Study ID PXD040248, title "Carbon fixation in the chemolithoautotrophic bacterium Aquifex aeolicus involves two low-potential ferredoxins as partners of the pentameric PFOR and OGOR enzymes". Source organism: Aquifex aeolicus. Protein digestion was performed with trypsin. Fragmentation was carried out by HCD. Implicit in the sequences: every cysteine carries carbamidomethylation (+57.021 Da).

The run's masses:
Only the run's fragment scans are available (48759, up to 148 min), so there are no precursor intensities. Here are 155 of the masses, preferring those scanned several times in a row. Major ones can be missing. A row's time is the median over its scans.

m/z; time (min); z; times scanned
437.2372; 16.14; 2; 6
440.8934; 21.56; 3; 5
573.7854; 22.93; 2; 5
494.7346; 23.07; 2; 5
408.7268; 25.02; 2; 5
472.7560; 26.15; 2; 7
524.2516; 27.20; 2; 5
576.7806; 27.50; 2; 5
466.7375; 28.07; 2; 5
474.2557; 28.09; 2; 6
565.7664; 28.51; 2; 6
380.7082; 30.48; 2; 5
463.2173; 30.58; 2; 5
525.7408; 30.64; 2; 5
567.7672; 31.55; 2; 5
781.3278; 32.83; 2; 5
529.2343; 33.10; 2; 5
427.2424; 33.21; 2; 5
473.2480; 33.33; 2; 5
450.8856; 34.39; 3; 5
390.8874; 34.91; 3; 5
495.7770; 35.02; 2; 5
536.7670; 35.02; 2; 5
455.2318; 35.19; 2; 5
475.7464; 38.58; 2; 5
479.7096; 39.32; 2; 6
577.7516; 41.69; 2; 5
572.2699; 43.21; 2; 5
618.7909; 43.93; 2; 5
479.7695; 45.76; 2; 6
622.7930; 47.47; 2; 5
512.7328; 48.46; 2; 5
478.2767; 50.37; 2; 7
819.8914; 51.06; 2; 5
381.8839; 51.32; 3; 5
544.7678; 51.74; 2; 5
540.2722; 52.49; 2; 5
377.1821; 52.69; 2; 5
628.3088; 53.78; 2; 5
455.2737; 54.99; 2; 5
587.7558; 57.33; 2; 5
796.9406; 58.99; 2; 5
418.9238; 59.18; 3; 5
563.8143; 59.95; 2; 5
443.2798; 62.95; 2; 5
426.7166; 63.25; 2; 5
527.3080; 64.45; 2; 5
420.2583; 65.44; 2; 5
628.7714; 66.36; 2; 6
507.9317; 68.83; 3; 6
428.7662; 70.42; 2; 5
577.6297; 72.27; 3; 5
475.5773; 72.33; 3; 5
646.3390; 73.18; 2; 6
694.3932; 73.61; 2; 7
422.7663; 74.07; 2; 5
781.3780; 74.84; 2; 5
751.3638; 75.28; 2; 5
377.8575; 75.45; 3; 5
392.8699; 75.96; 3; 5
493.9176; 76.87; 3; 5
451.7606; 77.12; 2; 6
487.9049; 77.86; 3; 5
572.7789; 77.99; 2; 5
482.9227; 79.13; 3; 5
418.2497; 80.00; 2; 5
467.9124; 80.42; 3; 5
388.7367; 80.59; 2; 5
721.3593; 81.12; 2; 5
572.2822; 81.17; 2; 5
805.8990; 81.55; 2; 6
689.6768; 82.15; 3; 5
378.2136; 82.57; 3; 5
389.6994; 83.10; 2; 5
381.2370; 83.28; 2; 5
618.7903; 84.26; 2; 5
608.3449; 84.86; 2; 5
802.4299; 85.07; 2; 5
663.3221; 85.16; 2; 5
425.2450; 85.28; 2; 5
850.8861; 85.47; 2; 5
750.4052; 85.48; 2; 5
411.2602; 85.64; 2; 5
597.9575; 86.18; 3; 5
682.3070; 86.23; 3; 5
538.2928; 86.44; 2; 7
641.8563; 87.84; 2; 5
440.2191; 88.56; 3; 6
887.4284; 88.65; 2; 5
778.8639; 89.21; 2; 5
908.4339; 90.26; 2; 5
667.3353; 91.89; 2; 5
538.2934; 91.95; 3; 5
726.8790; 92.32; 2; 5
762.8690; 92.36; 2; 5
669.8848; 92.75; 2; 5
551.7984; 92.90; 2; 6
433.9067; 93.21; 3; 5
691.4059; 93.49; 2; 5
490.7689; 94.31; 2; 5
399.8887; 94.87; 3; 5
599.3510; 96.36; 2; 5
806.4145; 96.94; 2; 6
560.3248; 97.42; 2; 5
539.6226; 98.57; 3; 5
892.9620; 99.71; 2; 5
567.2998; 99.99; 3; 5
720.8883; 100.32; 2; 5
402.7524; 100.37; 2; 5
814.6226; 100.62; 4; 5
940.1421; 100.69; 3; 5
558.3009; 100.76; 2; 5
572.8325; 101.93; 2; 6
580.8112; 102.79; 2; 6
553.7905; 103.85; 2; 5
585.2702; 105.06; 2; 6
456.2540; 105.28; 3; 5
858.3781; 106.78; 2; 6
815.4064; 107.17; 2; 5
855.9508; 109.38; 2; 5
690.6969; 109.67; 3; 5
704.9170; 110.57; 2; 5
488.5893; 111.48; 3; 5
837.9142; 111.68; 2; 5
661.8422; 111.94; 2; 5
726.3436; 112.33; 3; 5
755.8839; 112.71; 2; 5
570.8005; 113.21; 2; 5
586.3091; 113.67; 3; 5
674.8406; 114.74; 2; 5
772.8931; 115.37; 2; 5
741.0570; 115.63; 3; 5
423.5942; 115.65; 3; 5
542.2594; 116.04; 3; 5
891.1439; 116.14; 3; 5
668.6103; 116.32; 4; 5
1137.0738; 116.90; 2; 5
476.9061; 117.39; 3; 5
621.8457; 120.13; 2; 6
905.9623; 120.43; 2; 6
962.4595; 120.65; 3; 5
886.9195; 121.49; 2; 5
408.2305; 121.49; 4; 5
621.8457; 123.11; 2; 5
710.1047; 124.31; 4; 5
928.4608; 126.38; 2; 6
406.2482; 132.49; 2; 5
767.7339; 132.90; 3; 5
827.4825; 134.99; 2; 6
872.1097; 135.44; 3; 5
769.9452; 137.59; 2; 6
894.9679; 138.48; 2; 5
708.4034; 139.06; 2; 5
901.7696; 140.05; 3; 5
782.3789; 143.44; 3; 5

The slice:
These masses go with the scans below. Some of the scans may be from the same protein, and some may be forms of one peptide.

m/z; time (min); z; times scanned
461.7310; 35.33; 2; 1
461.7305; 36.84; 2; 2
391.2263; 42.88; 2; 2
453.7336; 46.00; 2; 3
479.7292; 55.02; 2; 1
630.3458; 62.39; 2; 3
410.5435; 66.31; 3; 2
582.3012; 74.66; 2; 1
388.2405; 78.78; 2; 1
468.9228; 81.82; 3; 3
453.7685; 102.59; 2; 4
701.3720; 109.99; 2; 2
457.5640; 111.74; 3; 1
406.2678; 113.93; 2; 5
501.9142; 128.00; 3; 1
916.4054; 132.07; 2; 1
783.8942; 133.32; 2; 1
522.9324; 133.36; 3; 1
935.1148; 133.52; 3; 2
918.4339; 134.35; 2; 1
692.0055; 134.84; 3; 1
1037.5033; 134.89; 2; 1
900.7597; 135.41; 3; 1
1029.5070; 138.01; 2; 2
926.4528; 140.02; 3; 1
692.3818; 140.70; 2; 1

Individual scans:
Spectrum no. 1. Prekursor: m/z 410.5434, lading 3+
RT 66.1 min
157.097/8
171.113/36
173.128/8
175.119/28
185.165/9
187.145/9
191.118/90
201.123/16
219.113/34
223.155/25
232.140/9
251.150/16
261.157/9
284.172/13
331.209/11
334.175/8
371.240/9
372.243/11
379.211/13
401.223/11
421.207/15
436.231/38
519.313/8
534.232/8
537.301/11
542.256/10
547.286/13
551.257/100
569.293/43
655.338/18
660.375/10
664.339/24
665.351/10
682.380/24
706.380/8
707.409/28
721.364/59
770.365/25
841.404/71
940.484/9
Peak annotations: 284.172 -> y2, 542.256 -> y4, 655.338 -> y5, 770.365 -> y6, 841.404 -> y7, 421.207 -> y7 2+, 219.113 -> b2, 191.118 -> a2
Candidate: AFAVADIEEHK (99%)

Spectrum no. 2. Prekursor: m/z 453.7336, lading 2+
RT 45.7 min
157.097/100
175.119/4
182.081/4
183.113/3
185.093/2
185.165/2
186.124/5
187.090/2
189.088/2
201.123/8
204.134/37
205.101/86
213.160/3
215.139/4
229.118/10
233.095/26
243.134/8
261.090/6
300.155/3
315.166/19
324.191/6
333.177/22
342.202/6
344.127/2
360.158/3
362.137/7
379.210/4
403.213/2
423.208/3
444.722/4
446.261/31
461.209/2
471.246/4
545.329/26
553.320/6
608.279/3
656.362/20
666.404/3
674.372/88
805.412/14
Peak annotations: 204.134 -> y2, 333.177 -> y3, 446.261 -> y4, 545.329 -> y5, 674.372 -> y6, 805.412 -> y7, 403.213 -> y7 2+, 233.095 -> b2, 362.137 -> b3, 461.209 -> b4, 186.124 -> y2-H2O, 315.166 -> y3-H2O, 656.362 -> y6-H2O, 344.127 -> b3-H2O, 205.101 -> a2, 185.165 -> int. VL-CO, 201.123 -> int. EV-CO, 213.160 -> int. VL, 215.139 -> int. LE-CO, 229.118 -> int. EV, 243.134 -> int. LE, 261.090 -> int. ME, 300.155 -> int. LEG, 324.191 -> int. EVL-H2O, 342.202 -> int. EVL, 360.158 -> int. MEV, 471.246 -> int. EVLE
Candidate: TMEVLEGK (99%)

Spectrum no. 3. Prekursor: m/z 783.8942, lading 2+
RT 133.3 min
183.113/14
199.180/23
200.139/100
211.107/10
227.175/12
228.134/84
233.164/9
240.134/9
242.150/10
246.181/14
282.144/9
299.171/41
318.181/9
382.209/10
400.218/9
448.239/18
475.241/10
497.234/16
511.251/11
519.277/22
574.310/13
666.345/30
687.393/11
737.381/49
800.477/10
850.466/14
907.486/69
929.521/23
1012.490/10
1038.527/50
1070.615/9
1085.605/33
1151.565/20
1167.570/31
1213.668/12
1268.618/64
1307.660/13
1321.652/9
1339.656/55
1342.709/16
Peak annotations: 246.181 -> y2, 448.239 -> y4, 519.277 -> y5, 666.345 -> y6, 737.381 -> y7, 850.466 -> y8, 907.486 -> y9, 1038.527 -> y10, 1167.570 -> y11, 1268.618 -> y12, 1339.656 -> y13, 228.134 -> b2, 299.171 -> b3, 400.218 -> b4, 1321.652 -> y13-H2O, 211.107 -> b2-NH3, 282.144 -> b3-NH3, 382.209 -> b4-H2O, 511.251 -> b5-H2O, 200.139 -> a2, 242.150 -> int. GIA
Candidate: NLATEMGIAFASDVK (99%)

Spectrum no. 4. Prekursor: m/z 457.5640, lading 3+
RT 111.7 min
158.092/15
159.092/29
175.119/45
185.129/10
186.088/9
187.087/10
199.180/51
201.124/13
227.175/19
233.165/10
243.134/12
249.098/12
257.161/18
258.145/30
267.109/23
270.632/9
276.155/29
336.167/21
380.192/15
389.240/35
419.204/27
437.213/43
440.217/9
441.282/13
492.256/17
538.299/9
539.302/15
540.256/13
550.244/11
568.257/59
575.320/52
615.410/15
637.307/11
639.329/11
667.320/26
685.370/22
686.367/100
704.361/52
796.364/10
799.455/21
Peak annotations: 276.155 -> y2, 389.240 -> y3, 575.320 -> y4, 704.361 -> y5, 267.109 -> b2, 380.192 -> b3, 437.213 -> b4, 568.257 -> b5, 667.320 -> b6, 796.364 -> b7, 258.145 -> y2-H2O, 249.098 -> b2-H2O, 419.204 -> b4-H2O, 550.244 -> b5-H2O, 540.256 -> a5, 639.329 -> a6, 243.134 -> int. LE, 159.092 -> immonium W
Candidate: EHLGMVEWLEK (99%)

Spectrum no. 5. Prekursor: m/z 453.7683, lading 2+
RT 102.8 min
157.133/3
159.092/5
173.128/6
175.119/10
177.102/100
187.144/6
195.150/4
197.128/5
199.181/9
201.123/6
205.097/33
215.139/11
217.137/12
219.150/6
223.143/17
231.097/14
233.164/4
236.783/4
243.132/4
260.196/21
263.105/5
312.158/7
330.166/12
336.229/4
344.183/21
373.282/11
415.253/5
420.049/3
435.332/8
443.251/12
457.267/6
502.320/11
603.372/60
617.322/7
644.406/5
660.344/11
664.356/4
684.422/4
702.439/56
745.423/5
Peak annotations: 260.196 -> y2, 373.282 -> y3, 502.320 -> y4, 603.372 -> y5, 702.439 -> y6, 205.097 -> b2, 684.422 -> y6-H2O, 177.102 -> a2, 173.128 -> int. VT-CO, 201.123 -> int. VT, 215.139 -> int. EI-CO, 231.097 -> int. TE, 243.132 -> int. EI, 330.166 -> int. VTE, 344.183 -> int. TEI, 443.251 -> int. VTEI, 457.267 -> int. TEIL
Candidate: GFVTEILK (99%)

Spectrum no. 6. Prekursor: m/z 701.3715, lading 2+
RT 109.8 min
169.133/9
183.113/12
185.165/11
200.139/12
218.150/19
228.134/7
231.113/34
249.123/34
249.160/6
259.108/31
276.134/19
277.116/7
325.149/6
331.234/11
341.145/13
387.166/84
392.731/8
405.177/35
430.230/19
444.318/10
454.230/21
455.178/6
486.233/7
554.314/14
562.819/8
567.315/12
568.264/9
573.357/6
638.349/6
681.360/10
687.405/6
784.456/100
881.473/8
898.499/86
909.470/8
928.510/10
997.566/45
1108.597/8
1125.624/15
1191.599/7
Peak annotations: 218.150 -> y2, 331.234 -> y3, 444.318 -> y4, 573.357 -> y5, 687.405 -> y6, 784.456 -> y7, 392.731 -> y7 2+, 898.499 -> y8, 997.566 -> y9, 1125.624 -> y10, 277.116 -> b2, 405.177 -> b3, 200.139 -> y2-H2O, 881.473 -> y8-NH3, 1108.597 -> y10-NH3, 554.314 -> y10-H2O 2+, 259.108 -> b2-H2O, 387.166 -> b3-H2O, 486.233 -> b4-H2O, 249.123 -> a2, 228.134 -> int. QV, 276.134 -> int. FQ, 341.145 -> int. PNE, 454.230 -> int. PNEL, 567.315 -> int. PNELI, 638.349 -> int. PNELIA
Candidate: EFQVNPNELIAK (99%)

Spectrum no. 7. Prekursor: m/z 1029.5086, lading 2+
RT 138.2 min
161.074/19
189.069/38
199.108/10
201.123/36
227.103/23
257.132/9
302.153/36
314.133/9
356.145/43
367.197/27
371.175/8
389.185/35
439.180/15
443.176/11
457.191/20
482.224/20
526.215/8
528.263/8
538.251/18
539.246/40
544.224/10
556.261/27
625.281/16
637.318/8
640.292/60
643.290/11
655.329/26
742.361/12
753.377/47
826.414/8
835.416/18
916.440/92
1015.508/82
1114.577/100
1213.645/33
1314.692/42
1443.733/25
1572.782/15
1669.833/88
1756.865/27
Peak annotations: 367.197 -> y3, 482.224 -> y4, 539.246 -> y5, 640.292 -> y6, 753.377 -> y7, 916.440 -> y8, 1015.508 -> y9, 1114.577 -> y10, 1213.645 -> y11, 1314.692 -> y12, 1443.733 -> y13, 1572.782 -> y14, 1669.833 -> y15, 835.416 -> y15 2+, 1756.865 -> y16, 189.069 -> b2, 302.153 -> b3, 389.185 -> b4, 826.414 -> y15-H2O 2+, 371.175 -> b4-H2O, 161.074 -> a2, 199.108 -> int. PE-CO, 201.123 -> int. IS, 227.103 -> int. PE, 314.133 -> int. SPE, 356.145 -> int. PEE, 443.176 -> int. SPEE, 457.191 -> int. PEET, 556.261 -> int. PEETV, 655.329 -> int. PEETVV
Candidate: GMISPEETVVVYITGN[+0.9840]GYK (99%)

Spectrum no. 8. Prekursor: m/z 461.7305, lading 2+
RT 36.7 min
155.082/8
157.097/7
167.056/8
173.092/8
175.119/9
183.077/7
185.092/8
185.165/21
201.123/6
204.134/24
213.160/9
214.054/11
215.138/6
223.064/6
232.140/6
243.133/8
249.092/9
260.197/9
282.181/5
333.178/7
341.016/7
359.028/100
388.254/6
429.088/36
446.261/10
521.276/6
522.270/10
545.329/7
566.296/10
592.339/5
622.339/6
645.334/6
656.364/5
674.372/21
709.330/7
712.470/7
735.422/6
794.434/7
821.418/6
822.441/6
Compared with scan 2, this peptide measures about 15.99 Da heavier. The peaks in common include scan 2's y2, y3, y4, y5 and y6. Moved by the same mass: that scan's b2 to 249.092.
Peak annotations: 204.134 -> y2, 333.178 -> y3, 446.261 -> y4, 545.329 -> y5, 674.372 -> y6, 249.092 -> b2, 656.364 -> y6-H2O, 185.092 -> b2-CH4SO
Candidate: TM[+15.9949]EVLEGK (99%)

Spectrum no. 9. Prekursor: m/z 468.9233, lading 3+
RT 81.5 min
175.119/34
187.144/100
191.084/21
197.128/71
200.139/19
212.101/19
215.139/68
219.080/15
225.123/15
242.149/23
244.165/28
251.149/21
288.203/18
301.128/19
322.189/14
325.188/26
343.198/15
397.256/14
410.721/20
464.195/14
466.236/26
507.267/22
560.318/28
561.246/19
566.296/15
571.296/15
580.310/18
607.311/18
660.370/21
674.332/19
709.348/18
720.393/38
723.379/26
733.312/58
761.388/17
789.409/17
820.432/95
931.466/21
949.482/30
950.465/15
Peak annotations: 397.256 -> y3, 560.318 -> y4, 723.379 -> y5, 820.432 -> y6, 410.721 -> y6 2+, 949.482 -> y7, 242.149 -> b2, 343.198 -> b3, 931.466 -> y7-H2O, 466.236 -> y7-H2O 2+, 225.123 -> b2-NH3, 325.188 -> b3-H2O, 464.195 -> int. YYH, 561.246 -> int. PYYH, 674.332 -> int. PYYHL
Candidate: IQTIEPYYHLK (99%)

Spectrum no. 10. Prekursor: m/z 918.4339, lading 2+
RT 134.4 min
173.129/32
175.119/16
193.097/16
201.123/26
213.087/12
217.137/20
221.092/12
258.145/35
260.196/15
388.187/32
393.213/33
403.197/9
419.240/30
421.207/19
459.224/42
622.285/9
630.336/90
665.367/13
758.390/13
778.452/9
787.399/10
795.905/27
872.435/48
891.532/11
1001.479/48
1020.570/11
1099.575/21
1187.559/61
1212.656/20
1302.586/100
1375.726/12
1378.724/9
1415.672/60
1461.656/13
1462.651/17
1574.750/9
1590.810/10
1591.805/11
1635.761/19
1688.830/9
Peak annotations: 175.119 -> y1, 419.240 -> y3, 630.336 -> y5, 758.390 -> y6, 872.435 -> y7, 1001.479 -> y8, 1187.559 -> y9, 1302.586 -> y10, 1415.672 -> y11, 1635.761 -> y13, 201.123 -> b2, 258.145 -> b3, 421.207 -> b4, 403.197 -> b4-H2O, 173.129 -> a2, 393.213 -> a4, 193.097 -> int. GY-CO, 221.092 -> int. GY
Candidate: SLGYLDWENQPNPFR (90%)
Likely also present: MIPDTEQELINQYLK, charge 2, m/z 917.96; its peaks: 260.196 -> y2, 891.532 -> y7, 1020.570 -> y8, 1378.724 -> y11, 1590.810 -> y13, 1688.830 -> b14

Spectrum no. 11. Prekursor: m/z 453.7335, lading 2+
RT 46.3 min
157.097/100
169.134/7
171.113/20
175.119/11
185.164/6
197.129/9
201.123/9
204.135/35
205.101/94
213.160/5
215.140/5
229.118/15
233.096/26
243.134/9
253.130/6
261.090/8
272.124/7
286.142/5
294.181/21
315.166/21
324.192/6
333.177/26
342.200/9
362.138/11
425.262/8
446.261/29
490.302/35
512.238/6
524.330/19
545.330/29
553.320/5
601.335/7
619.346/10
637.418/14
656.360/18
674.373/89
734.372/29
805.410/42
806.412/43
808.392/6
The same precursor as scan 2. The peaks in common include scan 2's b2, b3, y2, y3, y4, y5, y6 and y7.
Peak annotations: 204.135 -> y2, 333.177 -> y3, 446.261 -> y4, 545.330 -> y5, 674.373 -> y6, 805.410 -> y7, 233.096 -> b2, 362.138 -> b3, 315.166 -> y3-H2O, 656.360 -> y6-H2O, 205.101 -> a2, 185.164 -> int. VL-CO, 201.123 -> int. EV-CO, 213.160 -> int. VL, 215.140 -> int. LE-CO, 229.118 -> int. EV, 243.134 -> int. LE, 261.090 -> int. ME, 324.192 -> int. EVL-H2O, 342.200 -> int. EVL, 806.412 -> y7 isotope
Candidate: TMEVLEGK (99%)
Likely also present: VADEPVFK, charge 2, m/z 452.74; its peaks: 171.113 -> b2, 286.142 -> b3, 294.181 -> y2, 490.302 -> y4, 512.238 -> b5, 619.346 -> y5, 734.372 -> y6

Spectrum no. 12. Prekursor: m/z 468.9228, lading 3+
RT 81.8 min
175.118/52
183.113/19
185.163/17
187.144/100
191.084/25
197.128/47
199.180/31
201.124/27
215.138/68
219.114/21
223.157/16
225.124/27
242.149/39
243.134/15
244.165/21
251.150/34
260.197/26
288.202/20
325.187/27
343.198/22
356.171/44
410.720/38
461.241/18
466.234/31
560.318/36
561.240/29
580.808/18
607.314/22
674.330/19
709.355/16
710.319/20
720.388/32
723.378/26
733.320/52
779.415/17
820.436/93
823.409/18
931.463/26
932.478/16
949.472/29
Same precursor as scan 9 and at about the same time. Shared peaks include scan 9's b2, b3, y4, y5, y6, y6 2+ and y7.
Peak annotations: 260.197 -> y2, 560.318 -> y4, 723.378 -> y5, 820.436 -> y6, 410.720 -> y6 2+, 949.472 -> y7, 242.149 -> b2, 343.198 -> b3, 931.463 -> y7-H2O, 466.234 -> y7-H2O 2+, 225.124 -> b2-NH3, 325.187 -> b3-H2O, 674.330 -> int. PYYHL
Candidate: IQTIEPYYHLK (99%)

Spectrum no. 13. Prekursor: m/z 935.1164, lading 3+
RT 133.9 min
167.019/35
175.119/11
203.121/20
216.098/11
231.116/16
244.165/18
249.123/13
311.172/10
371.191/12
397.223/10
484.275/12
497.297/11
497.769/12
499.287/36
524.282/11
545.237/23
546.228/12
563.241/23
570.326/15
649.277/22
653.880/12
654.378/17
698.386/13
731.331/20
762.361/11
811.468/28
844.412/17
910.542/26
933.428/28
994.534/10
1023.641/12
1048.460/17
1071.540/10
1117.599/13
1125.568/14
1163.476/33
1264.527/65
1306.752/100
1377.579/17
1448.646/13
Peak annotations: 175.119 -> y1, 649.277 -> y5, 762.361 -> y6, 933.428 -> y8, 1048.460 -> y9, 1163.476 -> y10, 1264.527 -> y11, 1448.646 -> y13, 231.116 -> b2, 1125.568 -> b12, 203.121 -> a2, 311.172 -> int. PNV, 524.282 -> int. PNVNV
Candidate: VMPNVNVAVGSGVMAITDN[+0.9840]GNLSEEER (90%)

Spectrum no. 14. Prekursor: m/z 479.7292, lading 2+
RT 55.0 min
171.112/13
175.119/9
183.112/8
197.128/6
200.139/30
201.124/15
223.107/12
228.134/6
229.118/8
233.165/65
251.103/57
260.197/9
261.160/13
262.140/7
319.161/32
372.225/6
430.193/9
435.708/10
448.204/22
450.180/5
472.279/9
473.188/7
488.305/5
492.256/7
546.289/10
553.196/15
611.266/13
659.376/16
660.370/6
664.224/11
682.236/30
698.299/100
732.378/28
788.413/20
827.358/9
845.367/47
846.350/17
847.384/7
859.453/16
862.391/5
Peak annotations: 262.140 -> y2, 319.161 -> y3, 448.204 -> y4, 611.266 -> y5, 698.299 -> y6, 845.367 -> y7, 261.160 -> b2, 430.193 -> y4-H2O, 827.358 -> y7-H2O, 233.165 -> a2, 223.107 -> int. SY-CO, 251.103 -> int. SY
Candidate: LFSYEGDK (99%)

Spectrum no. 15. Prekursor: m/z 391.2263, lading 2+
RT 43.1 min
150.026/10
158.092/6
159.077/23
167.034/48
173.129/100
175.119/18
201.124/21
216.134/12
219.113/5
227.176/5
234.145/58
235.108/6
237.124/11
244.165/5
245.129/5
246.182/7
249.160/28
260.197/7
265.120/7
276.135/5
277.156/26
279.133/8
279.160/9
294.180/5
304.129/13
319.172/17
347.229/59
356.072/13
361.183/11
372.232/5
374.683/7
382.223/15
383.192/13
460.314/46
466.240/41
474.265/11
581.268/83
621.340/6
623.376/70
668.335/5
Peak annotations: 234.145 -> y2, 347.229 -> y3, 460.314 -> y4, 623.376 -> y5, 159.077 -> b2, 216.134 -> y2-H2O, 304.129 -> b3-H2O, 382.223 -> p-H2O 2+
Candidate: GTYLLSK (99%)

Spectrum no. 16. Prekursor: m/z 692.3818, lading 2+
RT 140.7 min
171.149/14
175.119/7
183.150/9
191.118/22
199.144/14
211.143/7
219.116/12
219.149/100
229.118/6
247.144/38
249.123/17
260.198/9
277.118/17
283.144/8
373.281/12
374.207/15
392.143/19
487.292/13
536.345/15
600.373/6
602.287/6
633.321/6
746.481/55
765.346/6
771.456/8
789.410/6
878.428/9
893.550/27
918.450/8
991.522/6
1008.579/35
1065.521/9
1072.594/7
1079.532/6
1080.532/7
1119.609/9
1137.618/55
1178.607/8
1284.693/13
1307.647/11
Peak annotations: 260.198 -> y2, 373.281 -> y3, 536.345 -> y4, 746.481 -> y6, 893.550 -> y7, 1008.579 -> y8, 1137.618 -> y9, 1284.693 -> y10, 247.144 -> b2, 1119.609 -> y9-H2O, 219.149 -> a2, 183.150 -> int. PL-CO, 211.143 -> int. PL, 249.123 -> int. FE-CO, 277.118 -> int. FE, 374.207 -> int. PLY, 392.143 -> int. FED, 487.292 -> int. PLYL, 600.373 -> int. PLYLL
Candidate: VFEDFPLYLLK (99%)

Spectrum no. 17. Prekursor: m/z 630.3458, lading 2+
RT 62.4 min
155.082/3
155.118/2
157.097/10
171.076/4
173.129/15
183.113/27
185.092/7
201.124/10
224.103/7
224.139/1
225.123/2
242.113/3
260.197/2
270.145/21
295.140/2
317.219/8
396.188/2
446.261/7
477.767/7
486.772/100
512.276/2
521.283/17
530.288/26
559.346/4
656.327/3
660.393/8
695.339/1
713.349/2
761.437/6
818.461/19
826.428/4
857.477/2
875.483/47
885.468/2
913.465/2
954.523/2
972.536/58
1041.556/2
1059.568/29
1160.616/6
Peak annotations: 260.197 -> y2, 317.219 -> y3, 446.261 -> y4, 559.346 -> y5, 660.393 -> y6, 761.437 -> y7, 818.461 -> y8, 875.483 -> y9, 972.536 -> y10, 486.772 -> y10 2+, 1059.568 -> y11, 530.288 -> y11 2+, 1160.616 -> y12, 201.124 -> b2, 857.477 -> y9-H2O, 954.523 -> y10-H2O, 477.767 -> y10-H2O 2+, 1041.556 -> y11-H2O, 521.283 -> y11-H2O 2+, 183.113 -> b2-H2O, 270.145 -> b3-H2O, 173.129 -> a2, 155.082 -> int. PG, 157.097 -> int. SP-CO, 185.092 -> int. SP, 224.103 -> int. SPG-H2O, 242.113 -> int. SPG
Candidate: VTSPGGTTIEGIK (99%)

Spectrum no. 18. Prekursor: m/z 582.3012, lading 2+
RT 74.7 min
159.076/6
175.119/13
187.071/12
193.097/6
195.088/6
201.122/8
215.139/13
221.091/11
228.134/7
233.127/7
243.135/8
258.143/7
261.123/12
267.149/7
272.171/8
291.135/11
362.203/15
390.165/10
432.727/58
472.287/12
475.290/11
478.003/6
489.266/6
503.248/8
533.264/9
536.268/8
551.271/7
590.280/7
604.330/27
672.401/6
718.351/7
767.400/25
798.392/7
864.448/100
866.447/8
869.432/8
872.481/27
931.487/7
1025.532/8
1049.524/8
Peak annotations: 362.203 -> y3, 475.290 -> y4, 604.330 -> y5, 767.400 -> y6, 864.448 -> y7, 432.727 -> y7 2+, 489.266 -> y8 2+, 187.071 -> b2, 258.143 -> y2-NH3, 159.076 -> a2, 201.122 -> int. LS, 215.139 -> int. EL-CO, 233.127 -> int. PY-CO, 243.135 -> int. EL, 261.123 -> int. PY, 390.165 -> int. PYE, 503.248 -> int. IPYE, 590.280 -> int. PYELS
Candidate: ADIPYELSQK (99%)

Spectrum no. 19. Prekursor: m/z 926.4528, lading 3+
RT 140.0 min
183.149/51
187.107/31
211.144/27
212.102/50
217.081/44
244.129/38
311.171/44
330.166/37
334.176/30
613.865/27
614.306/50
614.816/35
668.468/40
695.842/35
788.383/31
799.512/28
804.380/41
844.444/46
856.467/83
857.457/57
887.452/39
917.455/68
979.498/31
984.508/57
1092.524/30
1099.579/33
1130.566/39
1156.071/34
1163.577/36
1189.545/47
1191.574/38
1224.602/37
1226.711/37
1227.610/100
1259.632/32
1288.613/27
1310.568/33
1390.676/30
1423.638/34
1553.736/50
Peak annotations: no ion series assigned
Candidate: not identified

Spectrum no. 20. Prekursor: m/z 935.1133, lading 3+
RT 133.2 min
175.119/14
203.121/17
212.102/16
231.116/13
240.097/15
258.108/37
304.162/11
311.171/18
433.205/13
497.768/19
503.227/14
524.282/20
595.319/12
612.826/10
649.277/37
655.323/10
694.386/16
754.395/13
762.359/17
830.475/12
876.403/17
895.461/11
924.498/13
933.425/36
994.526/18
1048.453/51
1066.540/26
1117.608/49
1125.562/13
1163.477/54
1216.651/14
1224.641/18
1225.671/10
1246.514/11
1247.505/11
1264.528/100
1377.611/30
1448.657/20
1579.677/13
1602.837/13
The same precursor as scan 13. Shared peaks include scan 13's y1, y5, y6, y8, y9, y10, y11 and y13.
Peak annotations: 175.119 -> y1, 304.162 -> y2, 433.205 -> y3, 649.277 -> y5, 762.359 -> y6, 876.403 -> y7, 933.425 -> y8, 1048.453 -> y9, 1163.477 -> y10, 1264.528 -> y11, 1377.611 -> y12, 1448.657 -> y13, 1579.677 -> y14, 231.116 -> b2, 655.323 -> b6, 754.395 -> b7, 924.498 -> b9, 1125.562 -> b12, 1224.641 -> b13, 1246.514 -> y11-H2O, 1247.505 -> y11-NH3, 203.121 -> a2, 212.102 -> int. PN, 311.171 -> int. PNV, 524.282 -> int. PNVNV, 595.319 -> int. PNVNVA
Candidate: VMPNVNVAVGSGVMAITDN[+0.9840]GNLSEEER (99%)

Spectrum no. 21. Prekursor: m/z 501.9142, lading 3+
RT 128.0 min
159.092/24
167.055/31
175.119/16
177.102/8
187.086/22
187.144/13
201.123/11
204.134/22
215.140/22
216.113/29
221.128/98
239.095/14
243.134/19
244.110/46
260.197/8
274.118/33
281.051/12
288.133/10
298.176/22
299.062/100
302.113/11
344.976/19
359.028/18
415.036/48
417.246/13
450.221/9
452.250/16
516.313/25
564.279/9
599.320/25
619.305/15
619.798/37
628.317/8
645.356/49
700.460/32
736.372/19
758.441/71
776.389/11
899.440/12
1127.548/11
Peak annotations: 204.134 -> y2, 452.250 -> y4, 599.320 -> y5, 736.372 -> y6, 899.440 -> y7, 450.221 -> y7 2+, 1127.548 -> y9, 564.279 -> y9 2+, 628.317 -> y10 2+, 619.305 -> y10-H2O 2+, 619.798 -> y10-NH3 2+, 221.128 -> a2
Candidate: TFQDLYHFTFGK (99%)
Likely also present: GWLEVLER, charge 2, m/z 501.27; its peaks: 175.119 -> y1, 244.110 -> b2, 417.246 -> y3, 516.313 -> y4, 645.356 -> y5, 758.441 -> y6

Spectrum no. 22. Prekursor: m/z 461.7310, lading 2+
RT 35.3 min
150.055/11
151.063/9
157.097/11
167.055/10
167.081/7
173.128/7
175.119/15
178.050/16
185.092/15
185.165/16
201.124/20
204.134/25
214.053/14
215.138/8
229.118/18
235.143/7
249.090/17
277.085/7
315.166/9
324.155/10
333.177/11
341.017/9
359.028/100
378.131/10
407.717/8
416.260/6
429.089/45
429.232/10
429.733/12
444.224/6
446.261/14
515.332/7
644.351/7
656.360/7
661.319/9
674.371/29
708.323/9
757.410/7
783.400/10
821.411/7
Same precursor as scan 8. The peaks in common include scan 8's b2, y2, y3, y4 and y6.
Peak annotations: 204.134 -> y2, 333.177 -> y3, 446.261 -> y4, 674.371 -> y6, 821.411 -> y7, 249.090 -> b2, 378.131 -> b3, 315.166 -> y3-H2O, 429.232 -> y4-NH3, 656.360 -> y6-H2O, 757.410 -> y7-CH4SO, 185.092 -> b2-CH4SO, 429.733 -> p-CH4SO 2+
Candidate: TM[+15.9949]EVLEGK (99%)

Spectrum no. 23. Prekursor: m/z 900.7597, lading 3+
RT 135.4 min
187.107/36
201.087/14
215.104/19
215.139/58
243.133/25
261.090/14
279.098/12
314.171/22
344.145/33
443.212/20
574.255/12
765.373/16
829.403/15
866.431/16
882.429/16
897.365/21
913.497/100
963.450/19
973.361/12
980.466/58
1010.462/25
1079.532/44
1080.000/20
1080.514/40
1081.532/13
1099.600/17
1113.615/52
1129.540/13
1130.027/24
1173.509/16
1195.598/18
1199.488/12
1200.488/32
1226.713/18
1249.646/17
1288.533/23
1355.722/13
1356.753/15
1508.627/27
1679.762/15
Peak annotations: 765.373 -> y6, 866.431 -> y7, 980.466 -> y8, 1079.532 -> y9, 1249.646 -> y11, 897.365 -> b8, 1010.462 -> b9, 1173.509 -> b10, 1288.533 -> b11, 1508.627 -> b13, 963.450 -> y8-NH3, 314.171 -> int. EAL
Candidate: DPSHPYEALYDYGLVNTEEFNVK (90%)

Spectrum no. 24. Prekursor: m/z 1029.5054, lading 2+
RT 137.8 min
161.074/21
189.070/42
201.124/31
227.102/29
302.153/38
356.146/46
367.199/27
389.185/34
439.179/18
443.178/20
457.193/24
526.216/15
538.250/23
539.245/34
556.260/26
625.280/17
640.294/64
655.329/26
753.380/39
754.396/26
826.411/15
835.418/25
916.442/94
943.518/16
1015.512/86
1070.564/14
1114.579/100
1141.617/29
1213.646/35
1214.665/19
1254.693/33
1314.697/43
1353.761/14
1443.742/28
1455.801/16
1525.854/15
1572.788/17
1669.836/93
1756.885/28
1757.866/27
Same precursor as scan 7 and at about the same time. Shared peaks include scan 7's y10, y11, y12, y13, y14, y15, y15 2+ and y16.
Peak annotations: 367.199 -> y3, 539.245 -> y5, 640.294 -> y6, 753.380 -> y7, 916.442 -> y8, 1015.512 -> y9, 1114.579 -> y10, 1213.646 -> y11, 1314.697 -> y12, 1443.742 -> y13, 1572.788 -> y14, 1669.836 -> y15, 835.418 -> y15 2+, 1756.885 -> y16, 189.070 -> b2, 302.153 -> b3, 389.185 -> b4, 826.411 -> y15-H2O 2+, 161.074 -> a2, 201.124 -> int. IS, 227.102 -> int. PE, 356.146 -> int. PEE, 443.178 -> int. SPEE, 457.193 -> int. PEET, 556.260 -> int. PEETV, 655.329 -> int. PEETVV
Candidate: GMISPEETVVVYITGN[+0.9840]GYK (95%)

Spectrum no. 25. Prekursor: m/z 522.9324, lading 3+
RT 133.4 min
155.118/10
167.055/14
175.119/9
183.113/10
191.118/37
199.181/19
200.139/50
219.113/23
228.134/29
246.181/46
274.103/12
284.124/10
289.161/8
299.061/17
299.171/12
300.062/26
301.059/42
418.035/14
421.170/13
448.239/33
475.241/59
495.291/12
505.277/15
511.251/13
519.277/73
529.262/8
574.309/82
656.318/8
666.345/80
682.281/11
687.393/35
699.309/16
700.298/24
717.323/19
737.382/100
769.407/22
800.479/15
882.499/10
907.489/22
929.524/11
The same neutral mass as scan 3, at another charge and at about the same time. Recurring here: that scan's b2, b3, y2, y4, y5, y6, y7 and y9.
Peak annotations: 246.181 -> y2, 448.239 -> y4, 519.277 -> y5, 666.345 -> y6, 737.382 -> y7, 907.489 -> y9, 228.134 -> b2, 299.171 -> b3, 529.262 -> b5, 717.323 -> b7, 511.251 -> b5-H2O, 699.309 -> b7-H2O, 700.298 -> b7-NH3, 200.139 -> a2, 191.118 -> int. AF-CO, 219.113 -> int. AF, 274.103 -> int. ASD, 421.170 -> int. FASD
Candidate: NLATEMGIAFASDVK (99%)
Likely also present: LIEQGVELIVWNR, charge 3, m/z 523.63; its peaks: 175.119 -> y1, 289.161 -> y2, 475.241 -> y3, 574.309 -> y4, 687.393 -> y5, 769.407 -> b7, 800.479 -> y6, 929.524 -> y7

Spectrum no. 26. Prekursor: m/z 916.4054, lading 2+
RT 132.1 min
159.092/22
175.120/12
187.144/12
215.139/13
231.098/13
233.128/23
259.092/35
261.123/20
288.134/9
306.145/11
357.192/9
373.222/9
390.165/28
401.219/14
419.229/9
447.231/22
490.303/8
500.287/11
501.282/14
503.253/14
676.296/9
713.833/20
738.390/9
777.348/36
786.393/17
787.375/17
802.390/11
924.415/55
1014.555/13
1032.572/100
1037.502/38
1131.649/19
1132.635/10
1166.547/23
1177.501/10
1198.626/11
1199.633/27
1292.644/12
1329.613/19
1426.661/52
Peak annotations: 175.120 -> y1, 447.231 -> y5, 676.296 -> y7, 777.348 -> y8, 924.415 -> y9, 1037.502 -> y10, 1166.547 -> y11, 1329.613 -> y12, 1426.661 -> y13, 713.833 -> y13 2+, 787.375 -> y14 2+, 259.092 -> b2, 231.098 -> a2, 233.128 -> int. PY-CO, 261.123 -> int. PY, 390.165 -> int. PYE, 503.253 -> int. PYEL
Candidate: EEFPYELFTNDGSAGR (90%)

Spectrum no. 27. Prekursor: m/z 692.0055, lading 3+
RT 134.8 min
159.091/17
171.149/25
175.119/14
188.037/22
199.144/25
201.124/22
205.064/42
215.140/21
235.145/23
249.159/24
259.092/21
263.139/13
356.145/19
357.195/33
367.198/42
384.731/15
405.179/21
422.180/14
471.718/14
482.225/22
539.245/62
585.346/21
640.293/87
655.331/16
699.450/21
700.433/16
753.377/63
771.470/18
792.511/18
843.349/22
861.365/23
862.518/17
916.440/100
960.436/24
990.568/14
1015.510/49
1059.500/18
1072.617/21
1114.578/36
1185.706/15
Compared with scan 7, the neutral mass is about 15.99 Da heavier. Recurring here: that scan's y3, y4, y5, y6, y7, y8, y9 and y10. Moved by the same mass: that scan's b2 to 205.064, b4 to 405.179.
Peak annotations: 367.198 -> y3, 482.225 -> y4, 539.245 -> y5, 640.293 -> y6, 753.377 -> y7, 916.440 -> y8, 1015.510 -> y9, 1114.578 -> y10, 205.064 -> b2, 405.179 -> b4, 861.365 -> b8, 960.436 -> b9, 1059.500 -> b10, 843.349 -> b8-H2O, 171.149 -> int. VV-CO, 199.144 -> int. VV, 201.124 -> int. IS, 215.140 -> int. IT, 235.145 -> int. VY-CO, 259.092 -> int. EE, 263.139 -> int. VY, 356.145 -> int. PEE, 655.331 -> int. PEETVV
Candidate: GM[+15.9949]ISPEETVVVYITGN[+0.9840]GYK (99%)

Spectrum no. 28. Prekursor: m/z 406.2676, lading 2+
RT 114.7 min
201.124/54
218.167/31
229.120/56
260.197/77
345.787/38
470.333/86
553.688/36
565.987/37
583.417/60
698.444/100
Peak annotations: 260.197 -> y2, 470.333 -> y4, 583.417 -> y5, 698.444 -> y6, 229.120 -> b2, 201.124 -> a2
Candidate: LDLPLLK (99%)

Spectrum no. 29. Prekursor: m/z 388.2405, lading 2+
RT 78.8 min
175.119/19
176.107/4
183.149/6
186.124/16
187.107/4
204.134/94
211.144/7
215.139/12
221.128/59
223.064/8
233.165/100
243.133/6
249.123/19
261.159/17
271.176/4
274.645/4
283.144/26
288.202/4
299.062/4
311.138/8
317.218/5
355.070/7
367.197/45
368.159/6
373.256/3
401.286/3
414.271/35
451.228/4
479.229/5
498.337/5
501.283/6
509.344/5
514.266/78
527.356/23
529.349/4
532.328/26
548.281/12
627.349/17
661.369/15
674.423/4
Peak annotations: 204.134 -> y2, 317.218 -> y3, 414.271 -> y4, 527.356 -> y5, 674.423 -> y6, 249.123 -> b2, 186.124 -> y2-H2O, 187.107 -> y2-NH3, 221.128 -> a2
Candidate: TFLPLGK (99%)

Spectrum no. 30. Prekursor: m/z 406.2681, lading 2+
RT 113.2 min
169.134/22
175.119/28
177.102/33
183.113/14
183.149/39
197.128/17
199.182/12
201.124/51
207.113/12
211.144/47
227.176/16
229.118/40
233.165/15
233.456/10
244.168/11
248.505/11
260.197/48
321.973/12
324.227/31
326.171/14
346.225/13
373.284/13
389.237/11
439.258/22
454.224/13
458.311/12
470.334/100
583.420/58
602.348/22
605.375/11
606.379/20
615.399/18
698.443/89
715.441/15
Same precursor as scan 28. The peaks in common include that scan's b2, y2, y4, y5 and y6.
Peak annotations: 260.197 -> y2, 373.284 -> y3, 470.334 -> y4, 583.420 -> y5, 698.443 -> y6, 229.118 -> b2, 439.258 -> b4, 201.124 -> a2, 183.149 -> int. LP-CO, 199.182 -> int. LL-CO, 211.144 -> int. LP, 227.176 -> int. LL, 324.227 -> int. LPL, 326.171 -> int. DLP
Candidate: LDLPLLK (99%)

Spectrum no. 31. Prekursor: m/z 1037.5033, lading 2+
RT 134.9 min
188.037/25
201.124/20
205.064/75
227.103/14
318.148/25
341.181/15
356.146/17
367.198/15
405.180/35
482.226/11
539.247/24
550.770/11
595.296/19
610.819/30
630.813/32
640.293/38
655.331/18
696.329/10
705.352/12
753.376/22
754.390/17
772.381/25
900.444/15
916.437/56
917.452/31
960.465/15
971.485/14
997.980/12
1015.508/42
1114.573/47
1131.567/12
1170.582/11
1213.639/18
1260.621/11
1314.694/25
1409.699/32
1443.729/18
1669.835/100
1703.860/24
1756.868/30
Same neutral mass as scan 27, in a different charge state and at about the same time. The peaks in common include that scan's y3, y4, y5, y6, y7, y8, y9 and y10.
Peak annotations: 367.198 -> y3, 482.226 -> y4, 539.247 -> y5, 640.293 -> y6, 753.376 -> y7, 916.437 -> y8, 1015.508 -> y9, 1114.573 -> y10, 1213.639 -> y11, 1314.694 -> y12, 1443.729 -> y13, 1669.835 -> y15, 1756.868 -> y16, 205.064 -> b2, 318.148 -> b3, 405.180 -> b4, 341.181 -> b4-CH4SO, 201.124 -> int. IS, 227.103 -> int. PE, 356.146 -> int. PEE, 655.331 -> int. PEETVV
Candidate: GM[+15.9949]ISPEETVVVYITGN[+0.9840]GYK (99%)

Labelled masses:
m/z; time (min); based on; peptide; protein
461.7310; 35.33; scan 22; TM[+15.9949]EVLEGK; thrC1
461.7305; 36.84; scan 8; TM[+15.9949]EVLEGK; thrC1
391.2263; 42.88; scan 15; GTYLLSK; aq_1305
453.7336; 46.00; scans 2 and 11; TMEVLEGK; thrC1
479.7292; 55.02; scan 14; LFSYEGDK; aq_1305
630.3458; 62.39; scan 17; VTSPGGTTIEGIK; proC
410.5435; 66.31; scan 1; AFAVADIEEHK; aq_1305
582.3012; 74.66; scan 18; ADIPYELSQK; Nitroreductase domain-containing protein (O67067)
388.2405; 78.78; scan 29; TFLPLGK; aq_1305
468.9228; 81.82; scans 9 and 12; IQTIEPYYHLK; Nitroreductase domain-containing protein (O67067)
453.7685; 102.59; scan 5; GFVTEILK; aq_1305
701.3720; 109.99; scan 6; EFQVNPNELIAK; proC
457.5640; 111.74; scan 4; EHLGMVEWLEK; aq_1305
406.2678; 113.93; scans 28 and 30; LDLPLLK; Nitroreductase domain-containing protein (O67067)
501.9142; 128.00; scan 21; TFQDLYHFTFGK; Nitroreductase domain-containing protein (O67067)
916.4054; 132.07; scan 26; EEFPYELFTNDGSAGR; aq_1305
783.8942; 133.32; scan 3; NLATEMGIAFASDVK; proC
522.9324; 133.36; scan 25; NLATEMGIAFASDVK; proC
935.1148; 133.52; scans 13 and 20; VMPNVNVAVGSGVMAITDN[+0.9840]GNLSEEER; proC
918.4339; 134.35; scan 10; SLGYLDWENQPNPFR; Nitroreductase domain-containing protein (O67067)
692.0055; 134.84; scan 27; GM[+15.9949]ISPEETVVVYITGN[+0.9840]GYK; thrC1
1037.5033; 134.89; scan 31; GM[+15.9949]ISPEETVVVYITGN[+0.9840]GYK; thrC1
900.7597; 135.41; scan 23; DPSHPYEALYDYGLVNTEEFNVK; Nitroreductase domain-containing protein (O67067)
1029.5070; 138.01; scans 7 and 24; GMISPEETVVVYITGN[+0.9840]GYK; thrC1
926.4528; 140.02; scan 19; no label; -
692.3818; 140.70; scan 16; VFEDFPLYLLK; Nitroreductase domain-containing protein (O67067)

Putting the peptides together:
- Scans 1, 4, 5, 14, 15, 26 and 29: 7 peptides of Dihydroorotate dehydrogenase B (NAD(+)), electron transfer subunit homolog (aq_1305, O67329). These scans cover residues 55-65, 76-82, 91-97, 99-106, 143-169 and 171-178 of its 251 residues.
- Scans 2, 7, 8, 11, 22, 24, 27 and 31: 2 peptides of Threonine synthase (thrC1, O66864). These scans cover residues 361-387 of its 409 residues.
- Scans 3, 6, 13, 17, 20 and 25: 4 peptides of Pyrroline-5-carboxylate reductase (proC, O66553). These scans cover residues 46-60, 117-143 and 216-240 of its 265 residues.
- Scans 9, 10, 12, 16, 18, 21, 23, 28 and 30: 7 peptides of Nitroreductase domain-containing protein (aq_922, O67067). These scans cover residues 24-38, 46-75, 141-150, 408-418, 506-517 and 524-534 of its 538 residues.